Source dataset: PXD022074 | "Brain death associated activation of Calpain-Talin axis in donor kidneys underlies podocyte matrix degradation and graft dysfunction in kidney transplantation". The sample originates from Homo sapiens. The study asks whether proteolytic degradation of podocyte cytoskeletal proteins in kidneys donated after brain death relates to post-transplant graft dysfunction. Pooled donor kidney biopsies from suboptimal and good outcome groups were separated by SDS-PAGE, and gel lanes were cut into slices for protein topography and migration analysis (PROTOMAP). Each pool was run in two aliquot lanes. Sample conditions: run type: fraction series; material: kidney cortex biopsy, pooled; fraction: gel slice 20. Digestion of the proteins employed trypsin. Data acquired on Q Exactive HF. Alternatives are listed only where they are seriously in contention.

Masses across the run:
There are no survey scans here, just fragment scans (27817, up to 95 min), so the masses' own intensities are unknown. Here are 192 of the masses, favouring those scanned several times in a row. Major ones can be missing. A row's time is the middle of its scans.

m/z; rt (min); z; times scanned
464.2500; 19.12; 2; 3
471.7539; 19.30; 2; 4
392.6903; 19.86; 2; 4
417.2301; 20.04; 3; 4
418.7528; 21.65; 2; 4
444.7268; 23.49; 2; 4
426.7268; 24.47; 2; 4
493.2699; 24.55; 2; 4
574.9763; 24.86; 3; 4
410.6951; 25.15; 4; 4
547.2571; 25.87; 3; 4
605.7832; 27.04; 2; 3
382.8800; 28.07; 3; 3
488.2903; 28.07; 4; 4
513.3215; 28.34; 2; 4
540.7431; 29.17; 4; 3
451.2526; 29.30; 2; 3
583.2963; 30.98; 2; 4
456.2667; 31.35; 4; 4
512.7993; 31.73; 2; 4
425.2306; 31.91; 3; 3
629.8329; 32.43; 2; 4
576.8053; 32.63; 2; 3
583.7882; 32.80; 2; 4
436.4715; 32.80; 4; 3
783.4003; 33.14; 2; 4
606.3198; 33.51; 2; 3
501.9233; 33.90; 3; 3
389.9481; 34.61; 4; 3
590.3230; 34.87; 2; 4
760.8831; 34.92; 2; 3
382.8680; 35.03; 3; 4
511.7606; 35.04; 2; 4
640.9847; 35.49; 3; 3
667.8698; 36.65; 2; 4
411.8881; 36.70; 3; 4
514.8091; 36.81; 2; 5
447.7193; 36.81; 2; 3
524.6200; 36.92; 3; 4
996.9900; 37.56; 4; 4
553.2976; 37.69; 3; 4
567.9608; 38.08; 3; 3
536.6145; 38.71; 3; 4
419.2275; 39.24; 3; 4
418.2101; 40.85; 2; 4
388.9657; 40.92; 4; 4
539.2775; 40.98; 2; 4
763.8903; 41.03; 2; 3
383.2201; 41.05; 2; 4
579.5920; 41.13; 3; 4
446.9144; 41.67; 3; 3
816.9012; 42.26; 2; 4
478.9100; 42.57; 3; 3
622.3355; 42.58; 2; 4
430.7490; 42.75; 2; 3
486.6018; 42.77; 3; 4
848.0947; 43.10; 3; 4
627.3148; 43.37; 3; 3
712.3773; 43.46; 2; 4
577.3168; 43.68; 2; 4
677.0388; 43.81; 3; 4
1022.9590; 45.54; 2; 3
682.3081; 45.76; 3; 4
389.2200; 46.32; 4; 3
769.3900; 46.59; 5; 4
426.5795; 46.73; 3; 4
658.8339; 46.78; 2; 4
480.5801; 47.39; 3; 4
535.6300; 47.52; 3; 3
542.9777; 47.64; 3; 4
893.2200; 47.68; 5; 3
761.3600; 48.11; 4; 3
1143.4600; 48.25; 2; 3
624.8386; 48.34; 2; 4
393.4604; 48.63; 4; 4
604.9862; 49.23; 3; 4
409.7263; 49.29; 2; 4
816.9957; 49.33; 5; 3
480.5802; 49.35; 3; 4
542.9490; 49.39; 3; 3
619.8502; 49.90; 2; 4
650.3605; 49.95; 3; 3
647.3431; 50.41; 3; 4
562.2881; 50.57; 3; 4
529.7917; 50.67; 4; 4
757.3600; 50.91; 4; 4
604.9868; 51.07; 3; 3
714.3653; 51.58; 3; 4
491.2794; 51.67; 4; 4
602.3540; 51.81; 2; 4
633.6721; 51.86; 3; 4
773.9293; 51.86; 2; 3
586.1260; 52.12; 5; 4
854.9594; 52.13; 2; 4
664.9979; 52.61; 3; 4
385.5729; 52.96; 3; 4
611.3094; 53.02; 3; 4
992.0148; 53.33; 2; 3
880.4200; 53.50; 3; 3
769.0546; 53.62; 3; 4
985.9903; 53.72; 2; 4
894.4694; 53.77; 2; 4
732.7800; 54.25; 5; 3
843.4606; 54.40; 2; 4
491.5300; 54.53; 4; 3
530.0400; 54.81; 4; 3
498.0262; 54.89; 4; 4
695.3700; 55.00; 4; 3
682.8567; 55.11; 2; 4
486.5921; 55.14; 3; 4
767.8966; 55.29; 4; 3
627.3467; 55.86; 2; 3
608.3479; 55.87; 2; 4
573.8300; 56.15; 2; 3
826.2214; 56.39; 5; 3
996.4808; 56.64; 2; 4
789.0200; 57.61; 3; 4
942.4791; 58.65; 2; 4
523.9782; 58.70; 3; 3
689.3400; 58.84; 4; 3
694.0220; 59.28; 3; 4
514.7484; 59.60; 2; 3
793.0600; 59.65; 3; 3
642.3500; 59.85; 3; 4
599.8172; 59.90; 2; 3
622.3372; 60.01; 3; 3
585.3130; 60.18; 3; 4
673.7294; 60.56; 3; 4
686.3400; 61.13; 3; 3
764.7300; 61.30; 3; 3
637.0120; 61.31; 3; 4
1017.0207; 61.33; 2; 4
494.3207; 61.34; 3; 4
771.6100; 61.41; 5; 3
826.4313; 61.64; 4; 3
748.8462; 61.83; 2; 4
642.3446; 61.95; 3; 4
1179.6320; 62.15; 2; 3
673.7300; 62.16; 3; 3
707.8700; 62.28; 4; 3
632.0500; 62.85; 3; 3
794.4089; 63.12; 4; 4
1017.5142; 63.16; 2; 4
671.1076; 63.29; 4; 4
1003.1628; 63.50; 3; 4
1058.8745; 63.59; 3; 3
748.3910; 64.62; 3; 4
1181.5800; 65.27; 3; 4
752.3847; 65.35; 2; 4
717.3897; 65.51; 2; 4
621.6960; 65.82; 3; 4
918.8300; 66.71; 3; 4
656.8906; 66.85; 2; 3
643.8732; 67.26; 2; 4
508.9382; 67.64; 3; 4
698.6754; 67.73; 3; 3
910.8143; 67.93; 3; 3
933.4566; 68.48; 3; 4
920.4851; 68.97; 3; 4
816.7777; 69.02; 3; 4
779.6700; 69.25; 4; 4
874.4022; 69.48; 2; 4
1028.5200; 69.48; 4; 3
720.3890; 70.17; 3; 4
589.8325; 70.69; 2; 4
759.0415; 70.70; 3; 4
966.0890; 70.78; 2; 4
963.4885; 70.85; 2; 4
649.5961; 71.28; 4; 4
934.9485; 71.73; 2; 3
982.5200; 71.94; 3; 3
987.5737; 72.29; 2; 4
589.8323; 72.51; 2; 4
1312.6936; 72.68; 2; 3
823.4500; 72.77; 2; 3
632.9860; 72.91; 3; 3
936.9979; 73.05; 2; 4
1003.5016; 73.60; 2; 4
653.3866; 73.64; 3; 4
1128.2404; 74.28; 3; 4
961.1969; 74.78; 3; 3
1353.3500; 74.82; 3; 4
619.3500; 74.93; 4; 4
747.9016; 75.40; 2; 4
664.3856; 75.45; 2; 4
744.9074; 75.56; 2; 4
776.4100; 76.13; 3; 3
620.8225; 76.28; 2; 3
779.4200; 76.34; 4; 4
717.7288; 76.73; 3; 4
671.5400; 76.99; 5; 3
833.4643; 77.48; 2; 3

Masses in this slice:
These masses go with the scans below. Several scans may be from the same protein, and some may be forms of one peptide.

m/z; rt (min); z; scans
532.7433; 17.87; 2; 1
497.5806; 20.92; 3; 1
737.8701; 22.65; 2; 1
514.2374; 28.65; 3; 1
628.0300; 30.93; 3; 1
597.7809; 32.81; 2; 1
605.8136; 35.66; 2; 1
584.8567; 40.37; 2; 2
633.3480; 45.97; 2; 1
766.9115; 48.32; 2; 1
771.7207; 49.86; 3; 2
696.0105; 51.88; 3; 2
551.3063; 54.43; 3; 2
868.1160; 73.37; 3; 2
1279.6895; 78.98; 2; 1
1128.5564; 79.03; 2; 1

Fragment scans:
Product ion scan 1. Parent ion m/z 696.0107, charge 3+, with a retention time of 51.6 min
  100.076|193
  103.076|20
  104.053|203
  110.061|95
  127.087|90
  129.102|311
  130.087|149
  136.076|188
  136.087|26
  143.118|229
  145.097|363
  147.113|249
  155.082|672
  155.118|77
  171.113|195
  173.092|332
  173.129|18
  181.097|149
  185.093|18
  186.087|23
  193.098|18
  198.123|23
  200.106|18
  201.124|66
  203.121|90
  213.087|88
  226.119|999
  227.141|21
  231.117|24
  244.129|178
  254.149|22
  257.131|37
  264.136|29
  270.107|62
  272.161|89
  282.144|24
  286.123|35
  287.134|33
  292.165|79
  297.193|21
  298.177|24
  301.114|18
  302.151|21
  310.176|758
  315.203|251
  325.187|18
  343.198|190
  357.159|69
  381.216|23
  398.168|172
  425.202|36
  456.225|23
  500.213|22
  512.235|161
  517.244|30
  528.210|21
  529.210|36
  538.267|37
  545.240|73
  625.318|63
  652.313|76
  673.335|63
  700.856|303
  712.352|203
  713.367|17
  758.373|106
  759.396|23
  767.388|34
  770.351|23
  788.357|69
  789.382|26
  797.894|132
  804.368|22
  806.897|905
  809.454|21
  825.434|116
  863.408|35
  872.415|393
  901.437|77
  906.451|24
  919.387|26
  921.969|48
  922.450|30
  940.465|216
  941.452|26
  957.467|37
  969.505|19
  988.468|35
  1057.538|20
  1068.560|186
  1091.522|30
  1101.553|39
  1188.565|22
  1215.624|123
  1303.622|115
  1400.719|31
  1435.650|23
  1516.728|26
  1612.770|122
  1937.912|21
Peptide call: ATAVMPDGQFKDISLSDYK 99%
Source protein: Peroxiredoxin-1 (PRDX1, Q06830)
Explained peaks: y1 (147.11), y2 (310.18), y3 (425.20), y4 (512.24), y5 (625.32), y6 (712.35), y7 (825.43), y8 (940.47), y9 (1068.56), y10 (1215.62), y12 (1400.72), y12++ (700.86), y13++ (758.37), y14 (1612.77), y14++ (806.90), y15++ (872.42), y17++ (957.47), b2 (173.09), b3 (244.13), b4 (343.20), y1-H2O (129.10), y1-NH3 (130.09), y2-H2O (292.17), y8-H2O (922.45), y14-H2O++ (797.89), y15-H2O++ (863.41), b2-H2O (155.08), b3-H2O (226.12), b4-H2O (325.19), b5-H2O (456.23), a2 (145.10), a4 (315.20), int AV-CO (143.12), int AV (171.11), int IS-CO (173.13), int PD-CO (185.09), int GQ (186.09), int IS (201.12), int VM-CO (203.12), int PD (213.09), int VM (231.12), int TAV-H2O (254.15), int PDG (270.11), int TAV (272.16), int DGQ (301.11), int AVM (302.15), int PDGQ (398.17), int PDGQF (545.24), int PDGQFK (673.34), imm M (104.05), imm Y (136.08)

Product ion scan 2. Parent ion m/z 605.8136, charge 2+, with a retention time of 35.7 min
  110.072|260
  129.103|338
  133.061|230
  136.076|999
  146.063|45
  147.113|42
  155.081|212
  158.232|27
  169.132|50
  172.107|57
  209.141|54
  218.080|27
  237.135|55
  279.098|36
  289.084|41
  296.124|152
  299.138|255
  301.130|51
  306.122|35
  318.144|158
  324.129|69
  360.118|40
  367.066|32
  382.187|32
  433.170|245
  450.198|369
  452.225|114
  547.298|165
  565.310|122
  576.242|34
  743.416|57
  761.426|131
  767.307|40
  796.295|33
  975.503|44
Peptide call: EGHKLPVPGYN 99%
Source protein: Cytochrome c oxidase assembly protein COX11, mitochondrial (COX11, Q9Y6N1)
Explained peaks: y1 (133.06), y2 (296.12), y4 (450.20), b3 (324.13), b4 (452.23), b5 (565.31), b7 (761.43), y2-NH3 (279.10), y4-NH3 (433.17), b3-H2O (306.12), b5-H2O (547.30), b7-H2O (743.42), int PG (155.08), int PGY (318.14), imm H (110.07), imm Y (136.08)

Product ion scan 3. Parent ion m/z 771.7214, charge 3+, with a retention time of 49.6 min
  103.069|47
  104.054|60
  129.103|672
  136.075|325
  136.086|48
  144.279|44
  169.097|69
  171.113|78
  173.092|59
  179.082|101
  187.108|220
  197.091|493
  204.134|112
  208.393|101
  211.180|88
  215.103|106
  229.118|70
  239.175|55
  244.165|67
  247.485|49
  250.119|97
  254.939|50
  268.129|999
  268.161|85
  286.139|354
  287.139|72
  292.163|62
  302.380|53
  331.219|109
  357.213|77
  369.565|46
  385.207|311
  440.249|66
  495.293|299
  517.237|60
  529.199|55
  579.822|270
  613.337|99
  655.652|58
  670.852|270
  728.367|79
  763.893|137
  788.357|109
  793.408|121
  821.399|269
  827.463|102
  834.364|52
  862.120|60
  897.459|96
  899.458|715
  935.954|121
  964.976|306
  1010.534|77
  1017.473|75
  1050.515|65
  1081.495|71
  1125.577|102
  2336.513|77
Peptide call: (ac)-ATAVMPDGQFKDISLSDYKGK 85%; else something unlisted 15%
Source protein: Peroxiredoxin-1 (PRDX1, Q06830)
Explained peaks: y2 (204.13), y4 (495.29), y8 (897.46), y9 (1010.53), y10 (1125.58), y14++ (793.41), y16++ (899.46), y17++ (964.98), b2 (215.10), b3 (286.14), b4 (385.21), y1-H2O (129.10), b2-H2O (197.09), b3-H2O (268.13), a2 (187.11), a4 (357.21), int AV (171.11), int TA (173.09), int DI (229.12), int YK (292.16), imm M (104.05), imm Y (136.08)

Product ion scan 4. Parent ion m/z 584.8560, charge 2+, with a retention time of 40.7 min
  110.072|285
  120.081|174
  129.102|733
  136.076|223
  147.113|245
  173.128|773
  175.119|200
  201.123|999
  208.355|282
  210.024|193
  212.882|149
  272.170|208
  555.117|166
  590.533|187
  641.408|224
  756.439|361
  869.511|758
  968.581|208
Peptide call: SLVLDLKQPR 99%
Source protein: Alpha-methylacyl-CoA racemase (AMACR, Q9UHK6)
Explained peaks: y1 (175.12), y2 (272.17), y5 (641.41), y6 (756.44), y7 (869.51), y8 (968.58), b2 (201.12), a2 (173.13)

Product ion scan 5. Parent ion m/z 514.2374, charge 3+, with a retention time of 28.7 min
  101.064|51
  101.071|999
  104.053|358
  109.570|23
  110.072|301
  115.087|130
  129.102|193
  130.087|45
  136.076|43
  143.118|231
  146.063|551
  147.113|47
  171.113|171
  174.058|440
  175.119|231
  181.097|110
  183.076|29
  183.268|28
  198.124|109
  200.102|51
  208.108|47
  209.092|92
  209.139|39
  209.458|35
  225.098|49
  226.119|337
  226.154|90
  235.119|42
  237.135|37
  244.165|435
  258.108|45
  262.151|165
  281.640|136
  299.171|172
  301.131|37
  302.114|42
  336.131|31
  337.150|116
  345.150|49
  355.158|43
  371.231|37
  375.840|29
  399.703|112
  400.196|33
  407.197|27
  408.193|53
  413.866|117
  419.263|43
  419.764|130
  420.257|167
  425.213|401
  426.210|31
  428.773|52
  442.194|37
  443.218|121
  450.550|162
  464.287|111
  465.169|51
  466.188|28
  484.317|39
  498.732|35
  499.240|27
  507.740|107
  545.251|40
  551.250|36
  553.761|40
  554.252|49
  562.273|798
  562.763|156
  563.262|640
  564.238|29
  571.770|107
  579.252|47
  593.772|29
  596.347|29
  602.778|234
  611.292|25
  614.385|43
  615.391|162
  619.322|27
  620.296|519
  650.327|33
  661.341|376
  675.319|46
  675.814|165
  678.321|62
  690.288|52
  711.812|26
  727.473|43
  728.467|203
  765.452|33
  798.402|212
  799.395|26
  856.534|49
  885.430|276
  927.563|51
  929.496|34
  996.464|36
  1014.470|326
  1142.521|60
Peptide call: (ac)-MQPQESHVHYSR 99%
Source protein: Small integral membrane protein 1 (SMIM1, B2RUZ4)
Explained peaks: y1 (175.12), y2 (262.15), y3 (425.21), y4 (562.27), y4++ (281.64), y5 (661.34), y6 (798.40), y6++ (399.70), y7 (885.43), y7++ (443.22), y8 (1014.47), y8++ (507.74), y9++ (571.77), y10++ (620.30), y10+++ (413.87), b1 (174.06), b2 (302.11), y4-NH3 (545.25), y8-H2O (996.46), y8-H2O++ (498.73), y9-H2O++ (562.76), y9-NH3++ (563.26), y10-H2O++ (611.29), y11-H2O++ (675.32), y11-NH3++ (675.81), a1 (146.06), int QP-CO (198.12), int HV-CO (209.14), int SH (225.10), int QP (226.12), int HV (237.14), int QE (258.11), int HY (301.13), int PQE-H2O (337.15), int PQE (355.16), int VHY (400.20), int PQES (442.19), int PQESH (579.25), int PQESHV (678.32), imm Q (101.07), imm M (104.05), imm H (110.07), imm Y (136.08)

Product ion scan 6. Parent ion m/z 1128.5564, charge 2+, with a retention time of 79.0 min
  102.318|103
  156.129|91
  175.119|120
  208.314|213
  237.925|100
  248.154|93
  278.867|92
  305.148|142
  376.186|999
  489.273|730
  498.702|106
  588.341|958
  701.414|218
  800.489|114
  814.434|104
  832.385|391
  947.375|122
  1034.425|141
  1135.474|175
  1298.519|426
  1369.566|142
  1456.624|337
Peptide call: (ac)-VYAIVLVSAYTSDLGDENER 90%
Source protein: Serine hydrolase RBBP9 (RBBP9, O75884)
Explained peaks: y1 (175.12), y7 (832.39), y9 (1034.43), y10 (1135.47), y12 (1369.57), y13 (1456.62), b2 (305.15), b3 (376.19), b4 (489.27), b5 (588.34), b6 (701.41), b7 (800.49)

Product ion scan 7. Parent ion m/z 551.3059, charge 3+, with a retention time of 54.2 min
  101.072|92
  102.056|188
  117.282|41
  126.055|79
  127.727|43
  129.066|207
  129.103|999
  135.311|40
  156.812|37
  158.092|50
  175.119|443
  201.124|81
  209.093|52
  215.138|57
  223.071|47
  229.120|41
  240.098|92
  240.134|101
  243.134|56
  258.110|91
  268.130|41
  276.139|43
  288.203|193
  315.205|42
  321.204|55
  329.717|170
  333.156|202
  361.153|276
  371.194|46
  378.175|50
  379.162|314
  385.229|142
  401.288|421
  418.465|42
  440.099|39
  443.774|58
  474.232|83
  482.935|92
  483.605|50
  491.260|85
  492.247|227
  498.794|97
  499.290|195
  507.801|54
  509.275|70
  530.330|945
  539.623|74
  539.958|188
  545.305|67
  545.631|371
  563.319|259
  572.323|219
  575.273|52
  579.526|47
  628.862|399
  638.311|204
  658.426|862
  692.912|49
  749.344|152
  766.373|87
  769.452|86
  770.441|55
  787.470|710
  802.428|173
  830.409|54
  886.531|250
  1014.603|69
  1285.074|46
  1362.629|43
Peptide call: not identified

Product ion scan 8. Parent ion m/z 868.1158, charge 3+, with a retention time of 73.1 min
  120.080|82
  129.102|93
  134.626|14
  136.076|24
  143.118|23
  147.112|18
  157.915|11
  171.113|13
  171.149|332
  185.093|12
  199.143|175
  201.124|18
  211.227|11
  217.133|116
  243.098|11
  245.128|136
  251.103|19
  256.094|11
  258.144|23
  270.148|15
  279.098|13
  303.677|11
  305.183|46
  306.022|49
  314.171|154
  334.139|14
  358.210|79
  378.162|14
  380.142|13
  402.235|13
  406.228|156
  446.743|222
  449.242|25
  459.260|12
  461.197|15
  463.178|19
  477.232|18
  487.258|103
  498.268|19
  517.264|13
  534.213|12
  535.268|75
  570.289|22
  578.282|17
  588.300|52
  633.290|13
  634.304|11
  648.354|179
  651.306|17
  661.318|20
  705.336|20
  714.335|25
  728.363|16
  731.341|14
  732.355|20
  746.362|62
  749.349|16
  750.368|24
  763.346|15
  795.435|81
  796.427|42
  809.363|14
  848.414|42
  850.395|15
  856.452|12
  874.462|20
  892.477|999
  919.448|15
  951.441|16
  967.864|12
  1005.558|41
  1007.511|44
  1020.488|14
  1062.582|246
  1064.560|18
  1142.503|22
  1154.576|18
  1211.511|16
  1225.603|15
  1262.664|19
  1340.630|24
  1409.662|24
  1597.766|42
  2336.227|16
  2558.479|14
Peptide call: VVDYTTAKEFADSLGIPFLETSAK 99%
Source protein: Ras-related protein Rab-1A (RAB1A, P62820)
Explained peaks: y1 (147.11), y3 (305.18), y4 (406.23), y5 (535.27), y6 (648.35), y8 (892.48), y8++ (446.74), y9 (1005.56), y10 (1062.58), b2 (199.14), b3 (314.17), b4 (477.23), b5 (578.28), b7 (750.37), b9 (1007.51), b10 (1154.58), b11 (1225.60), b12 (1340.63), b13++ (714.34), b15 (1597.77), y1-H2O (129.10), y2-NH3 (201.12), y5-H2O (517.26), y8-H2O (874.46), b6-H2O (661.32), b7-H2O (732.36), b13-H2O (1409.66), b13-H2O++ (705.34), a2 (171.15), int LG-CO (143.12), int LG (171.11), int PF-CO (217.13), int PF (245.13), int DY-CO (251.10), int KE (258.14), int DY (279.10), int FAD (334.14), int IPF (358.21), int VDY (378.16), int DYT (380.14), int TTAK (402.24), int EFAD (463.18), int PFLE (487.26), int PFLET (588.30), imm F (120.08), imm Y (136.08)

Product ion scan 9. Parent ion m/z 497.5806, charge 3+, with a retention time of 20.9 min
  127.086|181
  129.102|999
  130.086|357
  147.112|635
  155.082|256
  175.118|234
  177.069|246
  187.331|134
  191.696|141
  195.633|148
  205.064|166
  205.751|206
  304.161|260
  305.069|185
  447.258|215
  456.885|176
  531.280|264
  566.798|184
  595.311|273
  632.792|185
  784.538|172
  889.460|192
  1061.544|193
Peptide call: M(ox)GPGATAGGAEKSNVK 90%
Source protein: Ras-related protein Rab-1A (RAB1A, P62820)
Explained peaks: y1 (147.11), y4 (447.26), y9 (889.46), y11 (1061.54), y11++ (531.28), y12++ (566.80), y13++ (595.31), b2 (205.06), y1-H2O (129.10), y1-NH3 (130.09), a2 (177.07), int GP-CO (127.09), int GP (155.08)

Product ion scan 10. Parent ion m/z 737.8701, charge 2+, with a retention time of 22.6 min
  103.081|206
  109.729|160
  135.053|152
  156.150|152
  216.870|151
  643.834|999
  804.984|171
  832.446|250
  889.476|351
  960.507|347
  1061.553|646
Peptide call: MGPGATAGGAEKSNVK 90%
Source protein: Ras-related protein Rab-1A (RAB1A, P62820)
Explained peaks: y8 (832.45), y9 (889.48), y10 (960.51), y11 (1061.55), y14++ (643.83)

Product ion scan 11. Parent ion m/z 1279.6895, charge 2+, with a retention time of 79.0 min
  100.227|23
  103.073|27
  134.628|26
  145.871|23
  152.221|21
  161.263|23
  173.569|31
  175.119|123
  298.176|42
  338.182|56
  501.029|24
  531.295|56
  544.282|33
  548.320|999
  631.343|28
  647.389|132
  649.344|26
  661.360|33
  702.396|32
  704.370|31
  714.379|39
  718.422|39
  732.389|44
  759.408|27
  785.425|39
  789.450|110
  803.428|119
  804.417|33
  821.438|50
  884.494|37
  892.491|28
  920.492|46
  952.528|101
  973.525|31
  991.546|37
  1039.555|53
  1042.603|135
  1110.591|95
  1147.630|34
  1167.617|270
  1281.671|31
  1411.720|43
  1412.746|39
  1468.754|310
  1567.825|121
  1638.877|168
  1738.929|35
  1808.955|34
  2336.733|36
Peptide call: TTLTYVAAVAVGMLGASYAAVPLYR 99%
Source protein: Cytochrome c oxidase assembly protein COX11, mitochondrial (COX11, Q9Y6N1)
Explained peaks: y1 (175.12), y2 (338.18), y4 (548.32), y5 (647.39), y6 (718.42), y7 (789.45), y8 (952.53), y9 (1039.56), y10 (1110.59), y11 (1167.62), y13 (1411.72), y14 (1468.75), y15 (1567.83), y16 (1638.88), y18 (1808.96), b8 (821.44), b9 (920.49), b10 (991.55), b12 (1147.63), y4-NH3 (531.30), b3-H2O (298.18), b6-H2O (661.36), b7-H2O (732.39), b8-H2O (803.43), b10-H2O (973.53)

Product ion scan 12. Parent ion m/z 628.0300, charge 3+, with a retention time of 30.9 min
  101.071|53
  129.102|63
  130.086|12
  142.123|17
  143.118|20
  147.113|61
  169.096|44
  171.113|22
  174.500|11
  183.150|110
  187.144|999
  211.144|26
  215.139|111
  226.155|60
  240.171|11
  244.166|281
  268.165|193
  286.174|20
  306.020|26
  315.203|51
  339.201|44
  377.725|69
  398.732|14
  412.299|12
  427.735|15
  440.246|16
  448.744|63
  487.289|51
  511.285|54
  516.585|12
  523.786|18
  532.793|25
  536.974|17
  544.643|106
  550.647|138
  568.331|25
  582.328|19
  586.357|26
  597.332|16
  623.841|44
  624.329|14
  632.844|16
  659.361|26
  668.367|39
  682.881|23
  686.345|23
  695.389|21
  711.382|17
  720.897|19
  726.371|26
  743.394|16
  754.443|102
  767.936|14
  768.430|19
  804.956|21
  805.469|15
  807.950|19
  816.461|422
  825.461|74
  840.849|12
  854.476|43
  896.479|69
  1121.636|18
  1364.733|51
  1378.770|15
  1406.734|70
Peptide call: PKTTNVLGAVNKPLSSAGK 35%; else GIRNLLESYHVPELIK selected as M+1 5%; else something unlisted 60%
Explained peaks under the best match: y1 (147.11), b2 (226.16), b7 (754.44), b7++ (377.73), y1-H2O (129.10), y1-NH3 (130.09), b6-NH3 (624.33)

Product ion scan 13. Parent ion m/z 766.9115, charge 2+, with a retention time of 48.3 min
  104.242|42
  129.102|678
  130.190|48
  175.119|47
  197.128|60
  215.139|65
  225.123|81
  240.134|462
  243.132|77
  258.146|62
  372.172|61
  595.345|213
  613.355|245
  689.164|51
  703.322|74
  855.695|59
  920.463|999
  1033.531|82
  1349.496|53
Peptide call: ELEKIPGFQC(cam)LAK 90%
Source protein: Serine hydrolase RBBP9 (RBBP9, O75884)
Explained peaks: y8 (920.46), y9 (1033.53), b2 (243.13), b3 (372.17), b5 (613.36), y1-H2O (129.10), b2-H2O (225.12), b5-H2O (595.35), a2 (215.14), int PGFQC(cam)L (703.32)

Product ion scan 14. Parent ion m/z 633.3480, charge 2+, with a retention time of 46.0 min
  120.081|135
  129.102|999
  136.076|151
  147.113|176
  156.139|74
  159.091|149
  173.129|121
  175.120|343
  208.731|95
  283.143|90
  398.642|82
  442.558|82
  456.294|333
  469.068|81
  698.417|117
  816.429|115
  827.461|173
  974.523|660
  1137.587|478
Peptide call: KYFELEPLAR 99%
Source protein: ADP-ribosylation factor-like protein 15 (ARL15, Q9NXU5)
Explained peaks: y1 (175.12), y4 (456.29), y6 (698.42), y7 (827.46), y8 (974.52), y9 (1137.59), imm F (120.08), imm Y (136.08)

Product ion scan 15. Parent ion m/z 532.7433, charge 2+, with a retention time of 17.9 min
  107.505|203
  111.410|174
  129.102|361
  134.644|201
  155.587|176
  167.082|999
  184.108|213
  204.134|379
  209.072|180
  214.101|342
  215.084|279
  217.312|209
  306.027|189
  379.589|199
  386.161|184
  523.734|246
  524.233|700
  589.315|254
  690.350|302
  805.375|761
Peptide call: QMDTNRDGK 99%
Source protein: Neurocalcin-delta (NCALD, P61601)
Explained peaks: y2 (204.13), y5 (589.32), y6 (690.35), y7 (805.38), y1-H2O (129.10), precursor-H2O++ (523.73), precursor-NH3++ (524.23)

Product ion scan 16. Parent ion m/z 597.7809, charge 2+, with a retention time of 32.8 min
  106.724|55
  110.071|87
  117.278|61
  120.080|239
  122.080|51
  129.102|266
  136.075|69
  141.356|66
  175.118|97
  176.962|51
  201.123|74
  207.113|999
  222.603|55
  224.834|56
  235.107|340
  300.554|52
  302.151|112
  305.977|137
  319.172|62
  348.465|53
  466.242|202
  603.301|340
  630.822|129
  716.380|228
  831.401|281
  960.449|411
Peptide call: SFEDIHQYR 99%
Source protein: GTPase HRas (HRAS, P01112)
Explained peaks: y1 (175.12), y3 (466.24), y4 (603.30), y4++ (302.15), y5 (716.38), y6 (831.40), y7 (960.45), b2 (235.11), a2 (207.11), imm H (110.07), imm F (120.08), imm Y (136.08)

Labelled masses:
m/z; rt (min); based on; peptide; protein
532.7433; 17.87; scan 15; QMDTNRDGK; NCALD
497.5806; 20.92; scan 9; M(ox)GPGATAGGAEKSNVK; RAB1A
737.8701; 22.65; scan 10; MGPGATAGGAEKSNVK; RAB1A
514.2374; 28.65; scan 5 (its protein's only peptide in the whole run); (ac)-MQPQESHVHYSR; SMIM1 (rests on one peptide)
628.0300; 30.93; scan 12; PKTTNVLGAVNKPLSSAGK (only a guess); -
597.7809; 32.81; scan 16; SFEDIHQYR; HRAS
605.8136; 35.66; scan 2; EGHKLPVPGYN; COX11
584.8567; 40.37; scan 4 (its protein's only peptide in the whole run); SLVLDLKQPR; AMACR (rests on one peptide)
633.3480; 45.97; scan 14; KYFELEPLAR; ARL15
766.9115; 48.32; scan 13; ELEKIPGFQC(cam)LAK; RBBP9
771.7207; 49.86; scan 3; (ac)-ATAVMPDGQFKDISLSDYKGK; PRDX1
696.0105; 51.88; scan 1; ATAVMPDGQFKDISLSDYK; PRDX1
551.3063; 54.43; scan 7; unlabelled; -
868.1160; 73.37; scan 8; VVDYTTAKEFADSLGIPFLETSAK; RAB1A
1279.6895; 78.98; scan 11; TTLTYVAAVAVGMLGASYAAVPLYR; COX11
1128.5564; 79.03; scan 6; (ac)-VYAIVLVSAYTSDLGDENER; RBBP9

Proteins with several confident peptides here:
- Scans 1 and 3: 2 peptides of Peroxiredoxin-1 (PRDX1, Q06830). These scans cover residues 17-37 of its 199 residues.
- Scans 2 and 11: 2 peptides of Cytochrome c oxidase assembly protein COX11, mitochondrial (COX11, Q9Y6N1). These scans cover residues 94-118 and 266-276 of its 276 residues.
- Scans 6 and 13: 2 peptides of Serine hydrolase RBBP9 (RBBP9, O75884). These scans cover residues 30-42 and 90-109 of its 186 residues.
- Scans 8, 9 and 10: 2 peptides of Ras-related protein Rab-1A (RAB1A, P62820). These scans cover residues 133-156 and 176-191 of its 205 residues.